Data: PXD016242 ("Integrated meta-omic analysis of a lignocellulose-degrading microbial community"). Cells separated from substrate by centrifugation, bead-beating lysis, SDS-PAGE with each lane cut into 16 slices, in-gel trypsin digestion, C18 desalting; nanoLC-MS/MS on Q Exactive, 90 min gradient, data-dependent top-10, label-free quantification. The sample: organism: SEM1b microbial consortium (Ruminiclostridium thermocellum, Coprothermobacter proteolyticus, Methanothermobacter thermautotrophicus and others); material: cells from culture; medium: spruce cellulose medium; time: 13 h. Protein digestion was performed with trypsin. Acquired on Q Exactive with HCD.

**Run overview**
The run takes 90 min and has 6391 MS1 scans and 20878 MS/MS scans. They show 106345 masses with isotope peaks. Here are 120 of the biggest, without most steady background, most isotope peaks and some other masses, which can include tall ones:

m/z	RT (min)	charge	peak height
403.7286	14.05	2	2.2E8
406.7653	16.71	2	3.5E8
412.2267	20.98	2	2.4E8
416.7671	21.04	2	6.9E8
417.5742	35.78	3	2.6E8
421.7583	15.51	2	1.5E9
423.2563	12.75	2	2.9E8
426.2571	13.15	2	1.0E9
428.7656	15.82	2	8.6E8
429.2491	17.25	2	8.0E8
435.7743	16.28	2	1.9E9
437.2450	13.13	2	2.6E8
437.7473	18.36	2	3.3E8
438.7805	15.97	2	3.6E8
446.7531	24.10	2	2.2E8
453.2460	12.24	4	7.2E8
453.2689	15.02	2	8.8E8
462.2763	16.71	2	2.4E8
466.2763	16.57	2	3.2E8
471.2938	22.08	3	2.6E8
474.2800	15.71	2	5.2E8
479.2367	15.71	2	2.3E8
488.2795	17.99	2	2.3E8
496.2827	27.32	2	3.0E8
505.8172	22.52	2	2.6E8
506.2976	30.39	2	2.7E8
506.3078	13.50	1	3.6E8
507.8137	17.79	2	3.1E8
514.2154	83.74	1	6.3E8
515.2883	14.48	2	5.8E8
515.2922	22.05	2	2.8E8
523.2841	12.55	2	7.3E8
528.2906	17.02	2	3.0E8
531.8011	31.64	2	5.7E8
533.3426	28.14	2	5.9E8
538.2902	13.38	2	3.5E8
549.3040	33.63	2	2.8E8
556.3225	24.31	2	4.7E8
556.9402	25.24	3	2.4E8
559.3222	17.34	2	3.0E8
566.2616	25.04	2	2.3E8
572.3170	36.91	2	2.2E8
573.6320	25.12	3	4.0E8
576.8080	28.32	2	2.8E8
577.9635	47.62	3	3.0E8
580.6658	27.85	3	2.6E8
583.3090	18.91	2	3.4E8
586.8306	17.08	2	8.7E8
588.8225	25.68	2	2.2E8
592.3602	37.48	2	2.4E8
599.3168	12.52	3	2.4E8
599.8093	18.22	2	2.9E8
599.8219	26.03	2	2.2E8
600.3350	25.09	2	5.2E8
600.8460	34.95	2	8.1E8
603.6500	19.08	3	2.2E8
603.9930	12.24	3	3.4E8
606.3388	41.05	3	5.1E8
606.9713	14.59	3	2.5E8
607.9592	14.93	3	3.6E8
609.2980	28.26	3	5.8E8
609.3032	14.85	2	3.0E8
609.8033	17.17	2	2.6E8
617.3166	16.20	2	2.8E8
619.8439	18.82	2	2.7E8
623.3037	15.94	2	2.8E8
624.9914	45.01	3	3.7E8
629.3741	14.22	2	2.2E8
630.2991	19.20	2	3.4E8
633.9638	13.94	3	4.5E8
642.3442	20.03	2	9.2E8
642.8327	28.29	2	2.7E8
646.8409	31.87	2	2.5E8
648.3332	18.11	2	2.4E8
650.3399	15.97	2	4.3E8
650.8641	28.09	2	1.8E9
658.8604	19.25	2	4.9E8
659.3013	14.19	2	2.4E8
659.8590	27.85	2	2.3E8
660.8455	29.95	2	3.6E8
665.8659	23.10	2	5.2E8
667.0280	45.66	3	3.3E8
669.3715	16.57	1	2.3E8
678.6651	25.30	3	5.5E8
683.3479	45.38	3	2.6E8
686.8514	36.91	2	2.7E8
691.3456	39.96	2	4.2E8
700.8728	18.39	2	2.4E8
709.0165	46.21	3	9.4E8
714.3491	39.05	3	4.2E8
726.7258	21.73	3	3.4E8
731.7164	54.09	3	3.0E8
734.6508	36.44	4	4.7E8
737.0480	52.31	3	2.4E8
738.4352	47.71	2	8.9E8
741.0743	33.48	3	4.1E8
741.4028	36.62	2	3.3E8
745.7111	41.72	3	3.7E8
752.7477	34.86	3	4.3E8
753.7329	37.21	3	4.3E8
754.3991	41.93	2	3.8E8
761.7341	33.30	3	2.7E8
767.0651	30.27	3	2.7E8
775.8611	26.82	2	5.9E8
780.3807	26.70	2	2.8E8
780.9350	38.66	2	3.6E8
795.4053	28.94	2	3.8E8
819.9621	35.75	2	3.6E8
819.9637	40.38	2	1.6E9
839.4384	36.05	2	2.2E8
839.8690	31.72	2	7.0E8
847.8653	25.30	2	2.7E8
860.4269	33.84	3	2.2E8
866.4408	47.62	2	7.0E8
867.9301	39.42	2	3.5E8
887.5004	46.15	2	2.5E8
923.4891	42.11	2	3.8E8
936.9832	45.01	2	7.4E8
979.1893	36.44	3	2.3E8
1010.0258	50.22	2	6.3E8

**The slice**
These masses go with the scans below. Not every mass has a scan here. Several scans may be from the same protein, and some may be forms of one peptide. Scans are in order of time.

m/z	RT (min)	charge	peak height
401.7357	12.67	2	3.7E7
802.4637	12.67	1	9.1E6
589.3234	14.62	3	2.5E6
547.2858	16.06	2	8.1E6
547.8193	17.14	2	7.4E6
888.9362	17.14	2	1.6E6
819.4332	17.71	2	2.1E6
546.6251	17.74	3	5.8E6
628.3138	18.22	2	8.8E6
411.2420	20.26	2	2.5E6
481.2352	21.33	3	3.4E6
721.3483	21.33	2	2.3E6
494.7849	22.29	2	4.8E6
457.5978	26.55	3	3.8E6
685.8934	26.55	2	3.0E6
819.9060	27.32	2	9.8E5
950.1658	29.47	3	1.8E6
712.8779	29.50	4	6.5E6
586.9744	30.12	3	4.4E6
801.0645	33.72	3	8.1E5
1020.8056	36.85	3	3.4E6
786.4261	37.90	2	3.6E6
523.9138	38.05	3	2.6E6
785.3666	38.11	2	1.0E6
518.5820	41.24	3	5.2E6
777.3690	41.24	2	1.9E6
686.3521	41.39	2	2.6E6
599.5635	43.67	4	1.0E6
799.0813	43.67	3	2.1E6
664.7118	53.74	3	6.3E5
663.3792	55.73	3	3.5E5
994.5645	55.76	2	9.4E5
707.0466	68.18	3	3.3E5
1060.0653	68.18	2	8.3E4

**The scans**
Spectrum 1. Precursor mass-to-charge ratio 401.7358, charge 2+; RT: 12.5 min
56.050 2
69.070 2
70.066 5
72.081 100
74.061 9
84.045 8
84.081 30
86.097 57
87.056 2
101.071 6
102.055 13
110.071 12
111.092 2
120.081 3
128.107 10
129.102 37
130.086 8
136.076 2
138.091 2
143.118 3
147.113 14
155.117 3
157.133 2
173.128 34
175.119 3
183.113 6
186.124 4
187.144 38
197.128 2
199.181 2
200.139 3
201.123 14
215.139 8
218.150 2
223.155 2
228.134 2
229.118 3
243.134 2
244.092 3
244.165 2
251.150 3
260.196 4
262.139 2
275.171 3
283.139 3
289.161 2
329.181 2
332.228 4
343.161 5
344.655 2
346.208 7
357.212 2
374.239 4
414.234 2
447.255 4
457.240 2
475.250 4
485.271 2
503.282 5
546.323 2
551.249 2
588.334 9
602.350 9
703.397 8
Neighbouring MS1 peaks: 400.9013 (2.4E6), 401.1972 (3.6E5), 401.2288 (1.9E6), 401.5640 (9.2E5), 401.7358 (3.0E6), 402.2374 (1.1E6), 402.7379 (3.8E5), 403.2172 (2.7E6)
Top candidate: TLIEAGAK
Confidence: 99%
Alternative assignments: none close
Fragment assignments: y1 147.113; y2 218.150; y3 275.171; y4 346.208; y5 475.250; y6 588.334; b2 215.139; y1-18 129.102; y1-17 130.086; y2-18 200.139; y2-17 201.123; y4-17 329.181; y5-18 457.240; b2-18 197.128; a1 74.061; a2 187.144; imm. E-18 84.045; imm. K-17 84.081; imm. L/I 86.097; imm. E 102.055

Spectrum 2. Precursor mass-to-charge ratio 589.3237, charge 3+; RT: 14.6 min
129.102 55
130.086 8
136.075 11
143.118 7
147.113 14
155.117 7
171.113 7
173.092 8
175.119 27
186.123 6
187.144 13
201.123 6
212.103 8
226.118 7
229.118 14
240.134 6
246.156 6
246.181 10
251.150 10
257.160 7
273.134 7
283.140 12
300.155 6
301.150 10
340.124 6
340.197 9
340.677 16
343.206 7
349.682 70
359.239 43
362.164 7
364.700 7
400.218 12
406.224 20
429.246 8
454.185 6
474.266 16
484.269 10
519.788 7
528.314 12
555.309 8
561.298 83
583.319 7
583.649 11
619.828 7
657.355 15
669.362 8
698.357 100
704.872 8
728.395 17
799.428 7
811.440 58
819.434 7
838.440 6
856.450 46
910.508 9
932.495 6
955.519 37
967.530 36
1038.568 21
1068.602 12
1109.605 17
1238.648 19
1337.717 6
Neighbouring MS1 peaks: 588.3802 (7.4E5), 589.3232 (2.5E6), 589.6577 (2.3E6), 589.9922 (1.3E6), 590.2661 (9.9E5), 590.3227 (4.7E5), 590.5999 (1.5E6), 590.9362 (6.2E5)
Top candidate: KGATAVEAAGVIHSDIAR
Confidence: 99%
Alternative assignments: none close
Fragment assignments: y1 175.119; y2 246.156; y3 359.239; y4 474.266; y5 561.298; y6 698.357; y6^2 349.682; y7 811.440; y7^2 406.224; y8 910.508; y9 967.530; y9^2 484.269; y10 1038.568; y10^2 519.788; y11 1109.605; y11^2 555.309; y12 1238.648; y12^2 619.828; y13 1337.717; y13^2 669.362; y17^2 819.434; b2 186.123; b3 257.160; b5 429.246; b6 528.314; b7 657.355; b8 728.395; b8^2 364.700; b9 799.428; b9^2 400.218; b10 856.450; b11 955.519; b12 1068.602; y6-18^2 340.677; b3-17 240.134; b4-18 340.197; b10-18 838.440; precursor-18^3 583.319; precursor-17^3 583.649; AV-28 internal 143.118; AV internal 171.113; AT internal 173.092; VE-28 internal 201.123; VE internal 229.118; IH internal 251.150; AVE internal 300.155; GATA internal 301.150; HSD internal 340.124

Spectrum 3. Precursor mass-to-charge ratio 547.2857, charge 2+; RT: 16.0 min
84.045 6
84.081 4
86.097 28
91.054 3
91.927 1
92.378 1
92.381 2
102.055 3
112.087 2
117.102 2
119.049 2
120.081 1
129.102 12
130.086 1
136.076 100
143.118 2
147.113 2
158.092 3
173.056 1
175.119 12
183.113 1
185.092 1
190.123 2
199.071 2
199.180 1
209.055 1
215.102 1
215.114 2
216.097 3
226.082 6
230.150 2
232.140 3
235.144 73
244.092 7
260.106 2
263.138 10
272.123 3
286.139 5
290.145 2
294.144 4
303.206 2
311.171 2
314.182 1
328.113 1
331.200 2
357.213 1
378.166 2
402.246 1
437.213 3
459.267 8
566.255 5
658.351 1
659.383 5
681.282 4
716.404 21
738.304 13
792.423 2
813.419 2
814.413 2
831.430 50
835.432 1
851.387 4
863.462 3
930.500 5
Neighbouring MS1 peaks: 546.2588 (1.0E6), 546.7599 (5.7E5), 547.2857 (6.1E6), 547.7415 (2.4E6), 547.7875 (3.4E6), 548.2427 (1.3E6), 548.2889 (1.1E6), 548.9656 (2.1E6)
Top candidate: YVDGLSGAVGR
Confidence: 99%
Alternative assignments: none close
Fragment assignments: y1 175.119; y2 232.140; y4 402.246; y5 459.267; y7 659.383; y8 716.404; y9 831.430; y10 930.500; b2 263.138; b3 378.166; y1-17 158.092; y2-17 215.114; y3-17 314.182; y9-18 813.419; a2 235.144; DG internal 173.056; VD internal 215.102; SGA internal 216.097; VDG internal 272.123; DGL internal 286.139; imm. L/I 86.097; imm. R-17 112.087; imm. Y 136.076

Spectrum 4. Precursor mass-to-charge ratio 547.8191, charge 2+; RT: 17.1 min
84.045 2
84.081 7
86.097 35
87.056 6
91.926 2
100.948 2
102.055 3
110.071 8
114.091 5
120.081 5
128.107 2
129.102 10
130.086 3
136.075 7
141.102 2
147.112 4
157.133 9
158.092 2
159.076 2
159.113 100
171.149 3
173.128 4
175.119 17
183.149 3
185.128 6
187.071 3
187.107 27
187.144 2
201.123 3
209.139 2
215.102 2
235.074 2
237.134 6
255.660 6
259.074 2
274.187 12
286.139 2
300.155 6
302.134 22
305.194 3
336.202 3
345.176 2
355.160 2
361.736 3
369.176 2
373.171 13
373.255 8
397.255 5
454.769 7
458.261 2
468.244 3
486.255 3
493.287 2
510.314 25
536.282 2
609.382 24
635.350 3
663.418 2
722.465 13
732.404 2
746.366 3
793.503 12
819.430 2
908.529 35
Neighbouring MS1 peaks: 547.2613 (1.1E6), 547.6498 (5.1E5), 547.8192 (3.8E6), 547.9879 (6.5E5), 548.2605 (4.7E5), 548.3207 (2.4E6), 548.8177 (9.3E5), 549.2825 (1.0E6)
Top candidate: SVDALVHVVR
Confidence: 99%
Alternative assignments: none close
Fragment assignments: y1 175.119; y2 274.187; y3 373.255; y4 510.314; y5 609.382; y5^2 305.194; y6 722.465; y6^2 361.736; y7 793.503; y7^2 397.255; y8 908.529; y8^2 454.769; b2 187.107; b3 302.134; b4 373.171; b5 486.255; y1-17 158.092; y4-17 493.287; b4-18 355.160; b5-18 468.244; a2 159.113; a4 345.176; a5 458.261; AL-28 internal 157.133; DA-28 internal 159.076; AL internal 185.128; DA internal 187.071; VH-28 internal 209.139; VD internal 215.102; VH internal 237.134; VDA internal 286.139; DAL internal 300.155; VHV internal 336.202; imm. L/I 86.097; imm. H 110.071

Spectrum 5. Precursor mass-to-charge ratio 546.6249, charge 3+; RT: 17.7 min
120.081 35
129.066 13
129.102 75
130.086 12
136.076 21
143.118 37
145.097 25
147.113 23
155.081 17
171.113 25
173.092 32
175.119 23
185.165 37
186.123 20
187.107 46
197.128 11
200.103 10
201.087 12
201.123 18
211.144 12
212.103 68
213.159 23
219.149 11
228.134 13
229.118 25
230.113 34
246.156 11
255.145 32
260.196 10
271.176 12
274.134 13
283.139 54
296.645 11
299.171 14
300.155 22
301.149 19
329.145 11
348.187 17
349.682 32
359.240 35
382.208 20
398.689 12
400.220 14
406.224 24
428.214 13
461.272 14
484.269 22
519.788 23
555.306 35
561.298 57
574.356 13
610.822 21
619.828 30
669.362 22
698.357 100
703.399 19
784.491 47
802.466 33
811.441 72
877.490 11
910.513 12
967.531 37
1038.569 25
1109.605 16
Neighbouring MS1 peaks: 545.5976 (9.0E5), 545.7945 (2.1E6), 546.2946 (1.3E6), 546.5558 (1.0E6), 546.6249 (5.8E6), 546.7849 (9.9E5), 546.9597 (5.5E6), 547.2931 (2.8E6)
Compared with scan 2, the neutral mass is about 128.10 Da lighter. Shared peaks include scan 2's y9, y9^2, y10, y10^2, y11, y11^2, y12^2 and y13^2. Moved by the same mass: that scan's b3 to 129.066 (b2 here), b5 to 301.149 (b4 here), b6 to 400.220 (b5 here).
Top candidate: GATAVEAAGVIHSDIAR
Confidence: 99%
Alternative assignments: none close
Fragment assignments: y1 175.119; y2 246.156; y3 359.240; y5 561.298; y6 698.357; y6^2 349.682; y7 811.441; y7^2 406.224; y8 910.513; y9 967.531; y9^2 484.269; y10 1038.569; y10^2 519.788; y11 1109.605; y11^2 555.306; y12^2 619.828; y13^2 669.362; b2 129.066; b3 230.113; b4 301.149; b5 400.220; y12-18^2 610.822; b3-18 212.103; b4-18 283.139; b5-18 382.208; AV-28 internal 143.118; AT-28 internal 145.097; AT-18 internal 155.081; AV internal 171.113; AT internal 173.092; VI-28 internal 185.165; AAG internal 200.103; EA internal 201.087; VE-28 internal 201.123; VI internal 213.159; AGV internal 228.134; VE internal 229.118; AAGV internal 299.171; AVE internal 300.155; EAAG internal 329.145

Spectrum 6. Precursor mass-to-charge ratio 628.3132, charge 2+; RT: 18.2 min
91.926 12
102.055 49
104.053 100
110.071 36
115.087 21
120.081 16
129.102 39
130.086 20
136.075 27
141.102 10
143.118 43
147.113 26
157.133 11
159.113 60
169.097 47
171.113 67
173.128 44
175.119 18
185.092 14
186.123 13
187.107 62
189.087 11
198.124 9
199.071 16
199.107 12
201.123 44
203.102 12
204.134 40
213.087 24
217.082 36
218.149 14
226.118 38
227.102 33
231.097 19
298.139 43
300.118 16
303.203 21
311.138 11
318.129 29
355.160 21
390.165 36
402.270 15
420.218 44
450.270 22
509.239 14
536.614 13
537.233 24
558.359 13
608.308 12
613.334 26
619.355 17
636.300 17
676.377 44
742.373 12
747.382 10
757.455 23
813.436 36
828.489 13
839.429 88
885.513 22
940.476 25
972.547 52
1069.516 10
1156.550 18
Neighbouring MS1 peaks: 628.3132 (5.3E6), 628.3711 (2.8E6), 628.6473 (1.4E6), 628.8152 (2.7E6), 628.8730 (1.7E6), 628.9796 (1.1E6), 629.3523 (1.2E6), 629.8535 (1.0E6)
Top candidate: VSETPEYFVGK
Confidence: 99%
Alternative assignments: none close
Fragment assignments: y1 147.113; y2 204.134; y3 303.203; y4 450.270; y5 613.334; y6 742.373; y7 839.429; y7^2 420.218; y8 940.476; y9 1069.516; y10 1156.550; b2 187.107; y1-18 129.102; y1-17 130.086; y2-18 186.123; b2-18 169.097; b3-18 298.139; a2 159.113; SET-18 internal 300.118; SET internal 318.129; PEY internal 390.165; PEYF internal 537.233; PEYFV internal 636.300; imm. E 102.055; imm. F 120.081; imm. Y 136.075

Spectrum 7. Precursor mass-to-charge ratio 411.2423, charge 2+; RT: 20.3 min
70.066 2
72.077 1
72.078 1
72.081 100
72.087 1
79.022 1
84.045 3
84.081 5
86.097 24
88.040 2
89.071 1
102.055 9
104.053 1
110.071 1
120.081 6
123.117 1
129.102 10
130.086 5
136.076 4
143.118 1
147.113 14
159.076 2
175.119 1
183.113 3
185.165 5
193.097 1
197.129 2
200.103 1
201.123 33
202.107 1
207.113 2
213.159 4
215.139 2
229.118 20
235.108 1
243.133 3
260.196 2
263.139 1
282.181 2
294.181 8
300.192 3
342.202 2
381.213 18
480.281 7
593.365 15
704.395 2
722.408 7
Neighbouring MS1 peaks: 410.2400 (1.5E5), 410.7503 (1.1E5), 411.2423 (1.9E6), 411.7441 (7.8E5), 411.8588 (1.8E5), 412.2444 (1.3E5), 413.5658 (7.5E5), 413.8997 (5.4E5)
Top candidate: VELVSFK
Confidence: 99%
Alternative assignments: none close
Fragment assignments: y1 147.113; y2 294.181; y3 381.213; y4 480.281; y5 593.365; y6 722.408; b2 229.118; b3 342.202; y1-18 129.102; y1-17 130.086; y6-18 704.395; a2 201.123; LV-28 internal 185.165; SF-28 internal 207.113; LV internal 213.159; EL-28 internal 215.139; SF internal 235.108; EL internal 243.133; LVS-18 internal 282.181; LVS internal 300.192; imm. V 72.081; imm. E-18 84.045; imm. K-17 84.081; imm. L/I 86.097; imm. E 102.055; imm. F 120.081

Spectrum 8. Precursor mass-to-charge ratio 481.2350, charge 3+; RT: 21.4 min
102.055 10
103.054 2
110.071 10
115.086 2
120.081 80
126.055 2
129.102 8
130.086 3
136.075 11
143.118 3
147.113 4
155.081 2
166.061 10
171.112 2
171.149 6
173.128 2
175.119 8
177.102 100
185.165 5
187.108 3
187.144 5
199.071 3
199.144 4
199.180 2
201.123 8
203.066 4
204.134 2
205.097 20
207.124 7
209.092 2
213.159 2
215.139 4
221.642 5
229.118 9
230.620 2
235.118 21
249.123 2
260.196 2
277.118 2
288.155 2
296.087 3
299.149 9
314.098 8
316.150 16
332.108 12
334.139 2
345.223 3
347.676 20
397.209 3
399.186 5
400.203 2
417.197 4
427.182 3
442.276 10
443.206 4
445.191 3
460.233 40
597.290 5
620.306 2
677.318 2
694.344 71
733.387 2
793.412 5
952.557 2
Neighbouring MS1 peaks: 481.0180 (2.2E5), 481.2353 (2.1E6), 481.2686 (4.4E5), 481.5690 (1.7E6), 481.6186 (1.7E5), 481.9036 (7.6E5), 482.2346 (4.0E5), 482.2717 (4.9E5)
Top candidate: GFESDLVPHPMGR
Confidence: 99%
Alternative assignments: none close
Fragment assignments: y1 175.119; y4 460.233; y4^2 230.620; y5 597.290; y5^2 299.149; y6 694.344; y6^2 347.676; y7 793.412; y7^2 397.209; b2 205.097; b3 334.139; y4-17 443.206; y6-17 677.318; a2 177.102; LV-28 internal 185.165; DL-28 internal 201.123; SD internal 203.066; PH-28 internal 207.124; LV internal 213.159; DL internal 229.118; PH internal 235.118; FE-28 internal 249.123; FE internal 277.118; ESD-18 internal 314.098; SDL internal 316.150; ESD internal 332.108; ESDL internal 445.191; imm. E 102.055; imm. H 110.071; imm. F 120.081

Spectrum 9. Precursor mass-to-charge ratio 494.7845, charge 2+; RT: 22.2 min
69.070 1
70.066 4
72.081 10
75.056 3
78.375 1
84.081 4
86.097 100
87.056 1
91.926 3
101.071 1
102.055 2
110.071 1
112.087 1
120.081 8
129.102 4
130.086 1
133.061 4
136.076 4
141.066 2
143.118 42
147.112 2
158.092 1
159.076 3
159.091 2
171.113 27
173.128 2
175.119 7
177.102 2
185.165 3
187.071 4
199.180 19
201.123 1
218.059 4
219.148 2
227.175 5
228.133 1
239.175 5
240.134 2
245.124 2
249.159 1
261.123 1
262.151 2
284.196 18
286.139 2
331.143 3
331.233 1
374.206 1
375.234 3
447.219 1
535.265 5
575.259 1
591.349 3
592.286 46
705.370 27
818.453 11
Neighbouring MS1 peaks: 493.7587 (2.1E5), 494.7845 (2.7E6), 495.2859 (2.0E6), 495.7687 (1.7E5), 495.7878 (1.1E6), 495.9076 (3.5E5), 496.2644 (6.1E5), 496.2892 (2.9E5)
Top candidate: GILIGC(+57.02)ISR
Confidence: 99%
Alternative assignments: none close
Fragment assignments: y1 175.119; y2 262.151; y3 375.234; y4 535.265; y5 592.286; y6 705.370; y7 818.453; b2 171.113; b3 284.196; y1-17 158.092; y2-17 245.124; y5-17 575.259; a2 143.118; IS-28 internal 173.128; IL-28 internal 199.180; IS internal 201.123; GC(+57.02) internal 218.059; IL internal 227.175; IGC(+57.02) internal 331.143; imm. L/I 86.097; imm. R-17 112.087

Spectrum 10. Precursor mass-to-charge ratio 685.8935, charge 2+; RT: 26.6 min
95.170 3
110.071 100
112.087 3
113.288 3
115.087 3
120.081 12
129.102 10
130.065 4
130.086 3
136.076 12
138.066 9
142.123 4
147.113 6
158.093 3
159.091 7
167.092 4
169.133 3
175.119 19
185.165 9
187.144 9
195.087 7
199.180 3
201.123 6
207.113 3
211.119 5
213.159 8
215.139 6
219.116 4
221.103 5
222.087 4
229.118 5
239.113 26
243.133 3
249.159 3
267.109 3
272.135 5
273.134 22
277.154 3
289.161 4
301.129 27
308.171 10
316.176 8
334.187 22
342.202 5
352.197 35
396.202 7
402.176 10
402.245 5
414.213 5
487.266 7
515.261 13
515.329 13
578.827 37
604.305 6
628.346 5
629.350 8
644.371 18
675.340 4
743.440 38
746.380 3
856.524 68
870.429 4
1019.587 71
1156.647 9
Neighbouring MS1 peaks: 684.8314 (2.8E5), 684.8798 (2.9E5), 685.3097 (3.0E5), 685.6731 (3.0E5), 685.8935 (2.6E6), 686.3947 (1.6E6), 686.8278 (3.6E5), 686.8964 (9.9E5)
Top candidate: ITHYLVELLNR
Confidence: 99%
Alternative assignments: none close
Fragment assignments: y1 175.119; y2 289.161; y3 402.245; y4 515.329; y5 644.371; y6 743.440; y7 856.524; y8 1019.587; y9 1156.647; y9^2 578.827; y10^2 629.350; b2 215.139; b3 352.197; b4 515.261; b5 628.346; y1-17 158.093; y2-17 272.135; b3-18 334.187; a2 187.144; a4 487.266; LV-28 internal 185.165; VE-28 internal 201.123; TH-28 internal 211.119; LV internal 213.159; TH-18 internal 221.103; VE internal 229.118; TH internal 239.113; EL internal 243.133; YL-28 internal 249.159; HY-28 internal 273.134; YL internal 277.154; HY internal 301.129; LVE internal 342.202; THY internal 402.176; HYL internal 414.213; imm. H 110.071; imm. R-17 112.087; imm. Y 136.076

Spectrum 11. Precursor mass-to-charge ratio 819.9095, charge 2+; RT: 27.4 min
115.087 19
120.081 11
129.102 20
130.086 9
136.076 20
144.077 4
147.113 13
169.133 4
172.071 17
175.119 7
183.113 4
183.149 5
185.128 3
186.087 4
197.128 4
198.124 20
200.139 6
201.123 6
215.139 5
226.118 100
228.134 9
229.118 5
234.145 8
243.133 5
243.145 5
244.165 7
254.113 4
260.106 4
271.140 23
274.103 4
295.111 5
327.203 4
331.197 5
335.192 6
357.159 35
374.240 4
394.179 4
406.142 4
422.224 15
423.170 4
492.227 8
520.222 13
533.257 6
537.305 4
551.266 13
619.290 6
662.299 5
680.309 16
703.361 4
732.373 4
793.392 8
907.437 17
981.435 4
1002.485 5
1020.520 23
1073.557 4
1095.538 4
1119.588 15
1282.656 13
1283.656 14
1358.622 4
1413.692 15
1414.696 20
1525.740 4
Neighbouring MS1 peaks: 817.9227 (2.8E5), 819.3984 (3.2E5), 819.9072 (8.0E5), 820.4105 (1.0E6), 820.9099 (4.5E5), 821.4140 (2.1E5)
Top candidate: PQMYVLNIEESTSK
Confidence: 99%
Alternative assignments: none close
Fragment assignments: y1 147.113; y2 234.145; y3 335.192; y4 422.224; y5 551.266; y6 680.309; y7 793.392; y8 907.437; y9 1020.520; y10 1119.588; y11 1282.656; y12 1413.692; b2 226.118; b3 357.159; b4 520.222; b5 619.290; b6 732.373; y1-18 129.102; y1-17 130.086; y5-18 533.257; y6-18 662.299; a2 198.124; a4 492.227; LN-28 internal 200.139; IE-28 internal 215.139; LN internal 228.134; IE internal 243.133; QM internal 260.106; MY internal 295.111; VLN internal 327.203; MYV internal 394.179; QMY internal 423.170; imm. Y 136.076; y11+i 1283.656; y12+i 1414.696

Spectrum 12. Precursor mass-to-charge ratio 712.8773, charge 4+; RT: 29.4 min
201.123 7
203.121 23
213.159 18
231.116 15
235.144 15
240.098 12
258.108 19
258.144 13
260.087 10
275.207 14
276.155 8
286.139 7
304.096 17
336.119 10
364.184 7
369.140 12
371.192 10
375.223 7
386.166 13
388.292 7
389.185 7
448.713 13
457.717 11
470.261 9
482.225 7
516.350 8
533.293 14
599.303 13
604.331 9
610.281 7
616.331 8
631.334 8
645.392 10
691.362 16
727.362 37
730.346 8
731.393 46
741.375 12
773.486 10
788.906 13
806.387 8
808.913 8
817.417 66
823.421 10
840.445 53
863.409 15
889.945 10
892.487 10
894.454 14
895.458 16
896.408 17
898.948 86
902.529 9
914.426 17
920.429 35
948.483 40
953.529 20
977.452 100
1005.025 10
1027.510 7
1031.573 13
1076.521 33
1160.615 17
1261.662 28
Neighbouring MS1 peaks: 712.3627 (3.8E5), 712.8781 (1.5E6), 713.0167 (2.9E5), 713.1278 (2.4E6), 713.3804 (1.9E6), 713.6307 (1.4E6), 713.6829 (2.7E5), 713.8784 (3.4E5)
Top candidate: VLEQEQLLVYGDSLTEEEKEQLKK
Confidence: 99%
Alternative assignments: none close
Fragment assignments: y2 275.207; y3 388.292; y4 516.350; y5 645.392; y6 773.486; y7 902.529; y8 1031.573; y9 1160.615; y10 1261.662; y10^2 631.334; y12^2 731.393; y13^2 788.906; y14^2 817.417; y15^2 898.948; y16^2 948.483; y17^2 1005.025; b2 213.159; b4 470.261; b5 599.303; b6 727.362; b7 840.445; b8 953.529; y15-18^2 889.945; b7-17 823.421; SL internal 201.123; EQ-18 internal 240.098; EQ internal 258.108; EK internal 258.144; GDS internal 260.087; YGD internal 336.119; LEQ internal 371.192; QEQ internal 386.166

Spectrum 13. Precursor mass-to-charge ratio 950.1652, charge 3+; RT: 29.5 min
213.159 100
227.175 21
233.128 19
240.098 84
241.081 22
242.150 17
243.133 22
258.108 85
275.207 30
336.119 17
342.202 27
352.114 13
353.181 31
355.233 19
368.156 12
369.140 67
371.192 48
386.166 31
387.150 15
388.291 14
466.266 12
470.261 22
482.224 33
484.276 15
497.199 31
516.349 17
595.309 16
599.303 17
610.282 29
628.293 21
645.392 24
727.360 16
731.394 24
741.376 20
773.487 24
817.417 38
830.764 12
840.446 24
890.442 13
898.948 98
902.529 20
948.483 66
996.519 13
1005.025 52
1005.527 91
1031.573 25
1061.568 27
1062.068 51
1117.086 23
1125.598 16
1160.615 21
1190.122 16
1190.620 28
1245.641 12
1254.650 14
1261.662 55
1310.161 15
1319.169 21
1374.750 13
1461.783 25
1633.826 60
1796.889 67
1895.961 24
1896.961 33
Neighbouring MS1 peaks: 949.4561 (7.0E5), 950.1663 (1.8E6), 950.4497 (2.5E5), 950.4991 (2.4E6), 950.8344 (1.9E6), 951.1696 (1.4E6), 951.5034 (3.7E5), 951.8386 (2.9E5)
Same neutral mass as scan 12, at another charge and at about the same time. Recurring here: scan 12's y8, y9, y10, y12^2, y14^2, y15^2, y16^2 and y17^2.
Top candidate: VLEQEQLLVYGDSLTEEEKEQLKK
Confidence: 99%
Alternative assignments: none close
Fragment assignments: y2 275.207; y3 388.291; y4 516.349; y5 645.392; y6 773.487; y7 902.529; y8 1031.573; y9 1160.615; y10 1261.662; y11 1374.750; y12 1461.783; y12^2 731.394; y14 1633.826; y14^2 817.417; y15 1796.889; y15^2 898.948; y16 1895.961; y16^2 948.483; y17^2 1005.025; y18^2 1061.568; y19^2 1125.598; y20^2 1190.122; b2 213.159; b3 342.202; b4 470.261; b5 599.303; b6 727.360; b7 840.446; y15-17^2 890.442; y17-17^2 996.519; y19-17^2 1117.086; y21-17^2 1245.641; y22-17^2 1310.161; LL internal 227.175; EQ-18 internal 240.098; QL internal 242.150; LE internal 243.133; EQ internal 258.108; YGD internal 336.119; LEQ-18 internal 353.181; QLL internal 355.233; QEQ-18 internal 368.156; EQE-18 internal 369.140; LEQ internal 371.192; QEQ internal 386.166; EQE internal 387.150; EQLL internal 484.276; y17^2+i 1005.527; y18^2+i 1062.068; y20^2+i 1190.620; y16+i 1896.961

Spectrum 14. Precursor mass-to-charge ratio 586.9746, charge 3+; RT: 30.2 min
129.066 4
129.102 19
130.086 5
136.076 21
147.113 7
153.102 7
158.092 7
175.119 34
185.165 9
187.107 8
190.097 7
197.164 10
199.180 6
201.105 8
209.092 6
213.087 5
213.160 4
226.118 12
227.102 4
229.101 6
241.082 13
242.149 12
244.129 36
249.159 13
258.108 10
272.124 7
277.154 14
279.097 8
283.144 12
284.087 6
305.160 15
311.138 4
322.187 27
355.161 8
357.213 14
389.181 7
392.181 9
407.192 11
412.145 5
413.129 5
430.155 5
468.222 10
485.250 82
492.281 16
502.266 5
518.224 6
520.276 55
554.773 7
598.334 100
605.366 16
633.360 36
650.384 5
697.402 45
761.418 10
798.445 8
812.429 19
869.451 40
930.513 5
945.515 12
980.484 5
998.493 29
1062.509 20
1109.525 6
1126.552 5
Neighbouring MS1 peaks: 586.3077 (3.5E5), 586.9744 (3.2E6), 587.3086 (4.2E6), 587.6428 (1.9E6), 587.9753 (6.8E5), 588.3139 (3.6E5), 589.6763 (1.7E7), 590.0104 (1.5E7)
Top candidate: KDYIIQEGDVLYFR
Confidence: 99%
Alternative assignments: none close
Fragment assignments: y1 175.119; y2 322.187; y3 485.250; y4 598.334; y5 697.402; y6 812.429; y7 869.451; y8 998.493; y9 1126.552; b2 244.129; b3 407.192; b4 520.276; b5 633.360; b6 761.418; b9 1062.509; y1-17 158.092; y2-17 305.160; y3-17 468.222; y8-18 980.484; y9-17 1109.525; y9-18^2 554.773; b2-18 226.118; b2-17 227.102; b3-18 389.181; b4-18 502.266; a4 492.281; a5 605.366; VL-28 internal 185.165; VL internal 213.160; IQ internal 242.149; YI-28 internal 249.159; QE internal 258.108; GDV internal 272.124; YI internal 277.154; DY internal 279.097; YF-28 internal 283.144; YF internal 311.138; DYI internal 392.181; QEGD internal 430.155; imm. Y 136.076

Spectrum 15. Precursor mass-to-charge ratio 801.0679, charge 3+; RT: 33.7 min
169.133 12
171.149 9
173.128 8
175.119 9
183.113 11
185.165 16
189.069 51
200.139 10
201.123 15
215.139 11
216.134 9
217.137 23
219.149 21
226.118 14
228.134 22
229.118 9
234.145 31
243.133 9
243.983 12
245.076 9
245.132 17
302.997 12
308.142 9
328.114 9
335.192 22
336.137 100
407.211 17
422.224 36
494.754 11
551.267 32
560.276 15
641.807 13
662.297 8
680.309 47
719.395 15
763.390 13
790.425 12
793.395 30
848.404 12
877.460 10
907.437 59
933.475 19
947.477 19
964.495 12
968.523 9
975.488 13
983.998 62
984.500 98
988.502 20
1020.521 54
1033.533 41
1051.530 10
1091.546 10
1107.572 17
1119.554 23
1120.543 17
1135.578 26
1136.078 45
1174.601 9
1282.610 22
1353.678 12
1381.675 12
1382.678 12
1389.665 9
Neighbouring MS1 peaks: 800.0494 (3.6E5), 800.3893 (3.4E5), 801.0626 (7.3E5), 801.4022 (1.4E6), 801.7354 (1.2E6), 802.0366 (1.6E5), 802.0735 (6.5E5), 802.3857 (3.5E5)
Compared with scan 11, the neutral mass is about 762.38 Da heavier. The peaks in common include scan 11's y2, y3, y4, y5, y6, y7, y8 and y9. Shifted by that mass: that scan's b2 to 988.502 (b9 here), b4 to 1282.610 (b11 here), b5 to 1381.675 (b12 here).
Top candidate: MGFVTARPQMYVLNIEESTSK
Confidence: 99%
Alternative assignments: none close
Fragment assignments: y2 234.145; y3 335.192; y4 422.224; y5 551.267; y6 680.309; y7 793.395; y8 907.437; y9 1020.521; y16^2 933.475; y17^2 983.998; y18^2 1033.533; y20^2 1135.578; b2 189.069; b3 336.137; b7 763.390; b9 988.502; b9^2 494.754; b10^2 560.276; b11 1282.610; b11^2 641.807; b12 1381.675; y2-18 216.134; y6-18 662.297; y17-17^2 975.488; a3 308.142; a12 1353.678; VT-28 internal 173.128; VT-18 internal 183.113; LN-28 internal 200.139; VT internal 201.123; IE-28 internal 215.139; PQ internal 226.118; LN internal 228.134; IE internal 243.133; y17^2+i 984.500; y20^2+i 1136.078; b12+i 1382.678

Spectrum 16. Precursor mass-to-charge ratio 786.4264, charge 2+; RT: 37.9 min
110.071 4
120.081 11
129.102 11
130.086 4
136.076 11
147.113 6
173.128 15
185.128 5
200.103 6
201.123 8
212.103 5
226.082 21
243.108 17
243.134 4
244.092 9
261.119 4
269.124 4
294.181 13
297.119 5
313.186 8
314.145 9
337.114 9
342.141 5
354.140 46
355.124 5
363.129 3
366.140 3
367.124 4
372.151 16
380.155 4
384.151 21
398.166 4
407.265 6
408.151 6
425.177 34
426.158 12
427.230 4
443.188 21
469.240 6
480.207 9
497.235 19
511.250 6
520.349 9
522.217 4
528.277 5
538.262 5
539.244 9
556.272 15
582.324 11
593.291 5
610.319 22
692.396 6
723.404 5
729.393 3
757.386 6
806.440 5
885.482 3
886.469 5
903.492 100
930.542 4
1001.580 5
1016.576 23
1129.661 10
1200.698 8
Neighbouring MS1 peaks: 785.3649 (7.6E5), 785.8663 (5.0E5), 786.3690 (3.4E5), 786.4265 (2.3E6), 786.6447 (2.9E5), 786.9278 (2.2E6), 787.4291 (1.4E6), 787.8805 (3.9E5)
Top candidate: ENQALIPNGDLIFK
Confidence: 99%
Alternative assignments: none close
Fragment assignments: y1 147.113; y2 294.181; y3 407.265; y4 520.349; y6 692.396; y7 806.440; y8 903.492; y9 1016.576; y10 1129.661; y11 1200.698; b2 244.092; b3 372.151; b4 443.188; b5 556.272; y1-18 129.102; y1-17 130.086; y8-18 885.482; y8-17 886.469; b2-18 226.082; b3-18 354.140; b3-17 355.124; b4-18 425.177; b4-17 426.158; b5-18 538.262; b5-17 539.244; a5 528.277; AL internal 185.128; QA internal 200.103; PN internal 212.103; NQ internal 243.108; PNG internal 269.124; QAL internal 313.186; NQA internal 314.145; PNGD internal 384.151; NQAL internal 427.230; PNGDL internal 497.235; PNGDLI internal 610.319; imm. F 120.081

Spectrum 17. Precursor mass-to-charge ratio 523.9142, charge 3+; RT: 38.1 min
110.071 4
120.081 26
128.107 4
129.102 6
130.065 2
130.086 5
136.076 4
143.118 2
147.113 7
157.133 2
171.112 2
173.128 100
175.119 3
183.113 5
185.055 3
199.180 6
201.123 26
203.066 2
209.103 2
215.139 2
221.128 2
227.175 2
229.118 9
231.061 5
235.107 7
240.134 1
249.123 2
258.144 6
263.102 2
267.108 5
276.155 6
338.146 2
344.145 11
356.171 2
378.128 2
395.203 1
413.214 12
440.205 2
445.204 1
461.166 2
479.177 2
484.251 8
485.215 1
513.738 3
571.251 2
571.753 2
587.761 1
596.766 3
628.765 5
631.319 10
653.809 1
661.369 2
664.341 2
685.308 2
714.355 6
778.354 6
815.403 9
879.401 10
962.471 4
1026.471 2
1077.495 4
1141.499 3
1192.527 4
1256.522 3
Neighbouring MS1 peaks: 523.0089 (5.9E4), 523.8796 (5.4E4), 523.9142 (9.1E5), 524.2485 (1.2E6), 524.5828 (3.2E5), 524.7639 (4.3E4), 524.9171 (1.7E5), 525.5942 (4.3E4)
Top candidate: SLIDDFTM(+15.99)FAHEK
Confidence: 99%
Alternative assignments: none close
Fragment assignments: y1 147.113; y2 276.155; y3 413.214; y4 484.251; y5 631.319; y6 778.354; y7 879.401; y7^2 440.205; y8 1026.471; y8^2 513.738; y9 1141.499; y9^2 571.251; y10 1256.522; y10^2 628.765; y11^2 685.308; b2 201.123; y1-18 129.102; y1-17 130.086; y2-18 258.144; y3-18 395.203; y6-64 714.355; y7-64 815.403; y8-64 962.471; y9-64 1077.495; y10-64 1192.527; y10-64^2 596.766; b2-18 183.113; a2 173.128; LI-28 internal 199.180; DD-28 internal 203.066; AH internal 209.103; FT-28 internal 221.128; LI internal 227.175; ID internal 229.118; DD internal 231.061; DF-28 internal 235.107; FT internal 249.123; DF internal 263.102; HE internal 267.108; AHE internal 338.146; IDD internal 344.145; FAH internal 356.171; DDF internal 378.128; DDFT internal 479.177; FAHE internal 485.215; imm. H 110.071; imm. F 120.081; y9^2+i 571.753

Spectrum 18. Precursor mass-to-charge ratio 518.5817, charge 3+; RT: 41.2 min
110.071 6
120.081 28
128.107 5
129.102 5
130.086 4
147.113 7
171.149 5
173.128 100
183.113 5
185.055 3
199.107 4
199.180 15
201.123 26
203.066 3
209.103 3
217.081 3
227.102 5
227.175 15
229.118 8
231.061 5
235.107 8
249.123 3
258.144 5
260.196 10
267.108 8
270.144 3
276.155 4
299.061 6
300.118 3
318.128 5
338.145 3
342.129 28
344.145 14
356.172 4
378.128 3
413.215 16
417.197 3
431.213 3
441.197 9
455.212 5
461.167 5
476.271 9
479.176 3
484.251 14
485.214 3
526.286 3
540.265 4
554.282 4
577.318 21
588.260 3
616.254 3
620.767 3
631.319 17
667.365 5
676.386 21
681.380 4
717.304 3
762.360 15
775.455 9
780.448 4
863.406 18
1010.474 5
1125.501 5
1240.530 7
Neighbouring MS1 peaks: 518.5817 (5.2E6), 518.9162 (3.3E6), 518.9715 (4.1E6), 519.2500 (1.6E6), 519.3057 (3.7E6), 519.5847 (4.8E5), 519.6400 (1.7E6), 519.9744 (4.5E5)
Against scan 17, the neutral mass is about 16.00 Da lighter. Shared peaks include that scan's b2, y1, y2, y3, y4 and y5. Shifted by that mass: scan 17's y6 to 762.360, y7 to 863.406, y8 to 1010.474, y9 to 1125.501, y10 to 1240.530.
Top candidate: SLIDDFTMFAHEK
Confidence: 99%
Alternative assignments: none close
Fragment assignments: y1 147.113; y2 276.155; y3 413.215; y4 484.251; y5 631.319; y6 762.360; y7 863.406; y8 1010.474; y9 1125.501; y10 1240.530; y10^2 620.767; b2 201.123; y1-18 129.102; y1-17 130.086; y2-18 258.144; b2-18 183.113; a2 173.128; LI-28 internal 199.180; DD-28 internal 203.066; AH internal 209.103; LI internal 227.175; ID internal 229.118; DD internal 231.061; FT internal 249.123; HE internal 267.108; AHE internal 338.145; IDD internal 344.145; FAH internal 356.172; DDF internal 378.128; DDFT internal 479.176; FAHE internal 485.214; imm. H 110.071; imm. F 120.081

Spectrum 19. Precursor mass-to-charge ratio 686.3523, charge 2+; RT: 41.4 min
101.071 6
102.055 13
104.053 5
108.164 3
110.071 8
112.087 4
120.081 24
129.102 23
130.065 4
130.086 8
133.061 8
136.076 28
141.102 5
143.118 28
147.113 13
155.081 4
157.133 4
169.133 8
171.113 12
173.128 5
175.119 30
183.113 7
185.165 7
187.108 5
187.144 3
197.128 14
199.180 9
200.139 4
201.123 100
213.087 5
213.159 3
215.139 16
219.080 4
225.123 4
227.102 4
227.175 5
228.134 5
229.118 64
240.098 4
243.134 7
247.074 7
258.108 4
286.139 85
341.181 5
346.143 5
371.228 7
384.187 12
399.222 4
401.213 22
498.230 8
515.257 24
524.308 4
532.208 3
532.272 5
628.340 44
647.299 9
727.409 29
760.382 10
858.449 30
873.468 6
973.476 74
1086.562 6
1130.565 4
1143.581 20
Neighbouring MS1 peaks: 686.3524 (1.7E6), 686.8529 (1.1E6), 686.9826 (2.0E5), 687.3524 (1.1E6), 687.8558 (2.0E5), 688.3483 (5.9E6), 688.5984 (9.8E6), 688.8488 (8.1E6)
Top candidate: DLGIDMVINPER
Confidence: 99%
Alternative assignments: none close
Fragment assignments: y1 175.119; y3 401.213; y4 515.257; y5 628.340; y6 727.409; y7 858.449; y8 973.476; y9 1086.562; y10 1143.581; b2 229.118; b3 286.139; b4 399.222; y3-17 384.187; y4-17 498.230; a2 201.123; a4 371.228; LG-28 internal 143.118; LG internal 171.113; VI-28 internal 185.165; IN-28 internal 200.139; VI internal 213.159; DM-28 internal 219.080; PE internal 227.102; IN internal 228.134; DM internal 247.074; DMV internal 346.143; imm. E 102.055; imm. M 104.053; imm. R-17 112.087

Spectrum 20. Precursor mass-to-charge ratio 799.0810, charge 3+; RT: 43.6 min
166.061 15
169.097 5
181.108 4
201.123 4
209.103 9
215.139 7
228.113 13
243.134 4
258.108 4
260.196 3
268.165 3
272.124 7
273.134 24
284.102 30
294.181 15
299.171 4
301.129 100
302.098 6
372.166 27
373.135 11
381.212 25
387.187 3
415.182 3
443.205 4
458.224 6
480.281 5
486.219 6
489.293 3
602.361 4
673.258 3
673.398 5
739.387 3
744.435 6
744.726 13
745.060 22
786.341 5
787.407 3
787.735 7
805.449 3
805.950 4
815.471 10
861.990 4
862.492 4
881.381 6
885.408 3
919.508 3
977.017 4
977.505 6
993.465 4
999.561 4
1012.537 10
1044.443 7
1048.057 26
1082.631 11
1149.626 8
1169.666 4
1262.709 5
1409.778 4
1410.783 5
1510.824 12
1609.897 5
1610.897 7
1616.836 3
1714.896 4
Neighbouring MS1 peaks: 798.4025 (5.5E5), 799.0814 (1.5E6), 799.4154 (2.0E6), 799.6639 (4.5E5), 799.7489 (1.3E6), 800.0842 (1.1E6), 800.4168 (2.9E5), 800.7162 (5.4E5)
Relative to scan 7, the neutral mass is about 1573.75 Da heavier. The peaks in common include scan 7's y2, y3 and y4.
Top candidate: YHAADDIVTFIGDRVELVSFK
Confidence: 99%
Alternative assignments: none close
Fragment assignments: y2 294.181; y3 381.212; y4 480.281; y8^2 489.293; y10 1149.626; y11 1262.709; y12 1409.778; y13 1510.824; y14 1609.897; y14^2 805.449; y15^2 861.990; y16^2 919.508; y17^2 977.017; y18^2 1012.537; y19^2 1048.057; y20^3 744.726; b2 301.129; b3 372.166; b4 443.205; b6 673.258; b7 786.341; b8 885.408; a2 273.134; HA-28 internal 181.108; VT internal 201.123; HA internal 209.103; EL-28 internal 215.139; EL internal 243.134; AAD internal 258.108; ADD internal 302.098; AADD internal 373.135; ADDI internal 415.182; y20^3+i 745.060; y14^2+i 805.950; y15^2+i 862.492; y12+i 1410.783; y14+i 1610.897

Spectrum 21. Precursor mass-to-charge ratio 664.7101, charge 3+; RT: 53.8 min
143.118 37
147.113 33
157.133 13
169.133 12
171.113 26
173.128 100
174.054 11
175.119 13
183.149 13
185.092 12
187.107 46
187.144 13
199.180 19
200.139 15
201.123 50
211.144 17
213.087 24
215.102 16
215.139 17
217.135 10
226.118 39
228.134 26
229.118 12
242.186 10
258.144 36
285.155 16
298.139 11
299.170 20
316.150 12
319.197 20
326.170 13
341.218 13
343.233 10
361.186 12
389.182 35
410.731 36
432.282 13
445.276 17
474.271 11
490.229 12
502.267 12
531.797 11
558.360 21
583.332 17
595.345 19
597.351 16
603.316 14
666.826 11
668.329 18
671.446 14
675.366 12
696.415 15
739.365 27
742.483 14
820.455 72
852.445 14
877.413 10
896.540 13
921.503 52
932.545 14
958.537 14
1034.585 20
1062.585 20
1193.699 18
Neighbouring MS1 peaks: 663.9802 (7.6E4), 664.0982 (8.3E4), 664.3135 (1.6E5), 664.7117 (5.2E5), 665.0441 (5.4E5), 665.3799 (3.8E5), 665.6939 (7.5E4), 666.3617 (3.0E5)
Top candidate: SLGLW(+3.99)LGNIITPQYITAK
Confidence: 80%
Alternative assignments: none close
Fragment assignments: y1 147.113; y3 319.197; y4 432.282; y5 595.345; y7 820.455; y7^2 410.731; y8 921.503; y9 1034.585; b2 201.123; b3 258.144; b9 958.537; y2-18 200.139; a2 173.128; LGN internal 285.155; NII internal 341.218; GLW(+3.99) internal 361.186; PQY internal 389.182; LGLW(+3.99) internal 474.271; TPQY internal 490.229; PQYI internal 502.267; PQYIT internal 603.316

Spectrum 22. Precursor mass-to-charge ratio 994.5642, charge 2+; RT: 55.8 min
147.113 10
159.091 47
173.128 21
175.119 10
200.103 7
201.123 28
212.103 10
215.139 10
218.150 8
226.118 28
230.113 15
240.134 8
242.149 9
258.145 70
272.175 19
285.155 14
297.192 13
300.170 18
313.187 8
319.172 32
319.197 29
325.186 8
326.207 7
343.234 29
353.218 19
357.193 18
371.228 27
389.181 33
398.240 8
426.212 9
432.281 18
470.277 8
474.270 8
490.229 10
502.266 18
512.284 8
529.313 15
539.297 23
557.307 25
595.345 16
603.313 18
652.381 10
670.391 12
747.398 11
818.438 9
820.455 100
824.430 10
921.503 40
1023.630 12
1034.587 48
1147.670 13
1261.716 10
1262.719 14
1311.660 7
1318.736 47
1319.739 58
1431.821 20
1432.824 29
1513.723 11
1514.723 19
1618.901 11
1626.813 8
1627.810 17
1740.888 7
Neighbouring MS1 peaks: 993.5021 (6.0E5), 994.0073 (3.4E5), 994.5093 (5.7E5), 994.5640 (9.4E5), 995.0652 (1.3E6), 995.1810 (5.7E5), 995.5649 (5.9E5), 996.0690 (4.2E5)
Top candidate: SLGLWLGNIITPQYITAK
Confidence: 99%
Alternative assignments: none close
Fragment assignments: y1 147.113; y2 218.150; y3 319.197; y4 432.281; y5 595.345; y7 820.455; y8 921.503; y9 1034.587; y10 1147.670; y11 1261.716; y12 1318.736; y13 1431.821; b2 201.123; b3 258.145; b4 371.228; b5 557.307; b6 670.391; b3-18 240.134; b4-18 353.218; b5-18 539.297; b6-18 652.381; b8-17 824.430; a2 173.128; a4 343.234; a5 529.313; IT internal 215.139; PQ internal 226.118; LW-28 internal 272.175; LGN internal 285.155; LW internal 300.170; GLW internal 357.193; PQY internal 389.181; LGNI internal 398.240; LGLW internal 470.277; TPQY internal 490.229; PQYI internal 502.266; PQYIT internal 603.313; imm. W 159.091; y11+i 1262.719; y12+i 1319.739; y13+i 1432.824

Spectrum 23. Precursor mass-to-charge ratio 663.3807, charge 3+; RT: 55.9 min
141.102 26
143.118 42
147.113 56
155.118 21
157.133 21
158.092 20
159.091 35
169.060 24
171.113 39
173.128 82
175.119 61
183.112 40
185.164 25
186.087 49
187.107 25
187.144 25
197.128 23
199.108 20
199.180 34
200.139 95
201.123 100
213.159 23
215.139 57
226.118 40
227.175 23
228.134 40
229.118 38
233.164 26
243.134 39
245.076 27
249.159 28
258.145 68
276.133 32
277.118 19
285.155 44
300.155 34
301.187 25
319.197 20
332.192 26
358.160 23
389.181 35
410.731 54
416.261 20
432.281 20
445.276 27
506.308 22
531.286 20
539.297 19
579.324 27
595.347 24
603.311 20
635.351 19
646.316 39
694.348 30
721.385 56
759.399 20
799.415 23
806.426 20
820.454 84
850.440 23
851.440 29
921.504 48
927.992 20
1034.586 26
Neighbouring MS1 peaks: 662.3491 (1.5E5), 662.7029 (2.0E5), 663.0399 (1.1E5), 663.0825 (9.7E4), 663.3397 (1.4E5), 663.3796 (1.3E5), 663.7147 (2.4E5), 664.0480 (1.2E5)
The same neutral mass as scan 22, at another charge and at about the same time. Recurring here: scan 22's b3, y1, y3, y4, y5, y7, y8 and y9.
Top candidate: SLGLWLGNIITPQYITAK
Confidence: 99%
Alternative assignments: none close
Fragment assignments: y1 147.113; y3 319.197; y4 432.281; y5 595.347; y7 820.454; y7^2 410.731; y8 921.504; y9 1034.586; b2 201.123; b3 258.145; y2-18 200.139; y3-18 301.187; b2-18 183.112; b5-18 539.297; a2 173.128; LGN internal 285.155; PQY internal 389.181; PQYIT internal 603.311; imm. W 159.091

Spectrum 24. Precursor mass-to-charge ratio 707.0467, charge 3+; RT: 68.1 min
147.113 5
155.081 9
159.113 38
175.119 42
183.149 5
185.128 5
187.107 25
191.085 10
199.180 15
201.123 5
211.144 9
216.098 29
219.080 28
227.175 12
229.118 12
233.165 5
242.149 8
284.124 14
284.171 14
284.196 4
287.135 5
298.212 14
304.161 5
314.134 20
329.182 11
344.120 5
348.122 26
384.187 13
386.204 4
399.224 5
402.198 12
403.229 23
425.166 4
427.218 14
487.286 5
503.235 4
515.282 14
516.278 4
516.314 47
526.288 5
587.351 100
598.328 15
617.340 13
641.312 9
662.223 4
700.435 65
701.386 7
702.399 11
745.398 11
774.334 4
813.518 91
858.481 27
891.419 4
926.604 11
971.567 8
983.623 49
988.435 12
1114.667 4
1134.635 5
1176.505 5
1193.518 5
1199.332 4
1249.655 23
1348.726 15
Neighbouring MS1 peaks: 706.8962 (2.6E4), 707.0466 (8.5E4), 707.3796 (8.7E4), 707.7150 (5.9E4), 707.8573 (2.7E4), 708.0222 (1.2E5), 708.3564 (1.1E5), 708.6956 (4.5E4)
Top candidate: SVSQIFDNNMGILLAIVER
Confidence: 99%
Alternative assignments: none close
Fragment assignments: y1 175.119; y2 304.161; y3 403.229; y4 516.314; y5 587.351; y6 700.435; y7 813.518; y8 926.604; y9 983.623; y10 1114.667; b2 187.107; b4 402.198; b5 515.282; b8 891.419; b11 1193.518; y2-17 287.135; y3-17 386.204; b4-18 384.187; b9-17 988.435; b11-17 1176.505; a2 159.113; a5 487.286; LA internal 185.128; IL-28 internal 199.180; VE-28 internal 201.123; SQ internal 216.098; IL internal 227.175; VE internal 229.118; QI internal 242.149; GIL internal 284.196; LLA internal 298.212; SQI internal 329.182; DNN internal 344.120

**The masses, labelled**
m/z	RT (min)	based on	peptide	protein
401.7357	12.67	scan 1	TLIEAGAK	Trk system potassium uptake protein TrkA (A3DK99)
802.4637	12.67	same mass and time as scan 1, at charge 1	TLIEAGAK	Trk system potassium uptake protein TrkA (A3DK99)
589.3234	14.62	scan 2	KGATAVEAAGVIHSDIAR	GTP-dependent nucleic acid-binding protein EngD (B5Y9Z6)
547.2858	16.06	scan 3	YVDGLSGAVGR	Trk system potassium uptake protein TrkA (A3DK99)
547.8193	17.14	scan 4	SVDALVHVVR	GTP-dependent nucleic acid-binding protein EngD (B5Y9Z6)
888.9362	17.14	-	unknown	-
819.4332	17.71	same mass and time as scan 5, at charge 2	GATAVEAAGVIHSDIAR	GTP-dependent nucleic acid-binding protein EngD (B5Y9Z6)
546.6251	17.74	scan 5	GATAVEAAGVIHSDIAR	GTP-dependent nucleic acid-binding protein EngD (B5Y9Z6)
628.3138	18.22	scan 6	VSETPEYFVGK	Trk system potassium uptake protein TrkA (A3DK99)
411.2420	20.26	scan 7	VELVSFK	Trk system potassium uptake protein TrkA (A3DK99)
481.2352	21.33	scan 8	GFESDLVPHPMGR	GTP-dependent nucleic acid-binding protein EngD (B5Y9Z6)
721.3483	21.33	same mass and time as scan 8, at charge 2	GFESDLVPHPMGR	GTP-dependent nucleic acid-binding protein EngD (B5Y9Z6)
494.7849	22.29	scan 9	GILIGC(+57.02)ISR	Trk system potassium uptake protein TrkA (A3DK99)
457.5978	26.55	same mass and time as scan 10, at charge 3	ITHYLVELLNR	Trk system potassium uptake protein TrkA (A3DK99)
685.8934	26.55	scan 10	ITHYLVELLNR	Trk system potassium uptake protein TrkA (A3DK99)
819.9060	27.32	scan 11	PQMYVLNIEESTSK	GTP-dependent nucleic acid-binding protein EngD (B5Y9Z6)
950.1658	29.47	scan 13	VLEQEQLLVYGDSLTEEEKEQLKK	GTP-dependent nucleic acid-binding protein EngD (B5Y9Z6)
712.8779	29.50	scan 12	VLEQEQLLVYGDSLTEEEKEQLKK	GTP-dependent nucleic acid-binding protein EngD (B5Y9Z6)
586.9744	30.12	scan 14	KDYIIQEGDVLYFR	GTP-dependent nucleic acid-binding protein EngD (B5Y9Z6)
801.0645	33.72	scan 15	MGFVTARPQMYVLNIEESTSK	GTP-dependent nucleic acid-binding protein EngD (B5Y9Z6)
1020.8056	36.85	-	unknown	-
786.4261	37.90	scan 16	ENQALIPNGDLIFK	Trk system potassium uptake protein TrkA (A3DK99)
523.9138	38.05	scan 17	SLIDDFTM(+15.99)FAHEK	GTP-dependent nucleic acid-binding protein EngD (B5Y9Z6)
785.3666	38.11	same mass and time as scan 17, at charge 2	SLIDDFTM(+15.99)FAHEK	GTP-dependent nucleic acid-binding protein EngD (B5Y9Z6)
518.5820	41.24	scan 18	SLIDDFTMFAHEK	GTP-dependent nucleic acid-binding protein EngD (B5Y9Z6)
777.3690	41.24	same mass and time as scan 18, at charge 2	SLIDDFTMFAHEK	GTP-dependent nucleic acid-binding protein EngD (B5Y9Z6)
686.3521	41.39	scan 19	DLGIDMVINPER	Trk system potassium uptake protein TrkA (A3DK99)
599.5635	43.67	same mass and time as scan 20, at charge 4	YHAADDIVTFIGDRVELVSFK	Trk system potassium uptake protein TrkA (A3DK99)
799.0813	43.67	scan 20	YHAADDIVTFIGDRVELVSFK	Trk system potassium uptake protein TrkA (A3DK99)
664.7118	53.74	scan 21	SLGLW(+3.99)LGNIITPQYITAK (uncertain)	Trk system potassium uptake protein TrkA (A3DK99), if the peptide is right
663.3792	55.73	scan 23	SLGLWLGNIITPQYITAK	Trk system potassium uptake protein TrkA (A3DK99)
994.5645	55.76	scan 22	SLGLWLGNIITPQYITAK	Trk system potassium uptake protein TrkA (A3DK99)
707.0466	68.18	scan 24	SVSQIFDNNMGILLAIVER	Trk system potassium uptake protein TrkA (A3DK99)
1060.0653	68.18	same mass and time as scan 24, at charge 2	SVSQIFDNNMGILLAIVER	Trk system potassium uptake protein TrkA (A3DK99)

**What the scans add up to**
- Scans 1, 3, 6, 7, 9, 10, 16, 19, 20, 22, 23 and 24: 11 peptides of Trk system potassium uptake protein TrkA (Cthe_3183, A3DK99, Acetivibrio thermocellus). These scans cover residues 58-65, 114-125, 137-201, 240-250, 346-363, 368-378 and 420-428 of its 465 residues. Scan 21 may belong here too.
- Scans 2, 4, 5, 8, 11, 12, 13, 14, 15, 17 and 18: 9 peptides of GTP-dependent nucleic acid-binding protein EngD (COPRO5265_1291, B5Y9Z6, Coprothermobacter proteolyticus). These scans cover residues 86-108, 153-210, 278-295 and 328-341 of its 344 residues.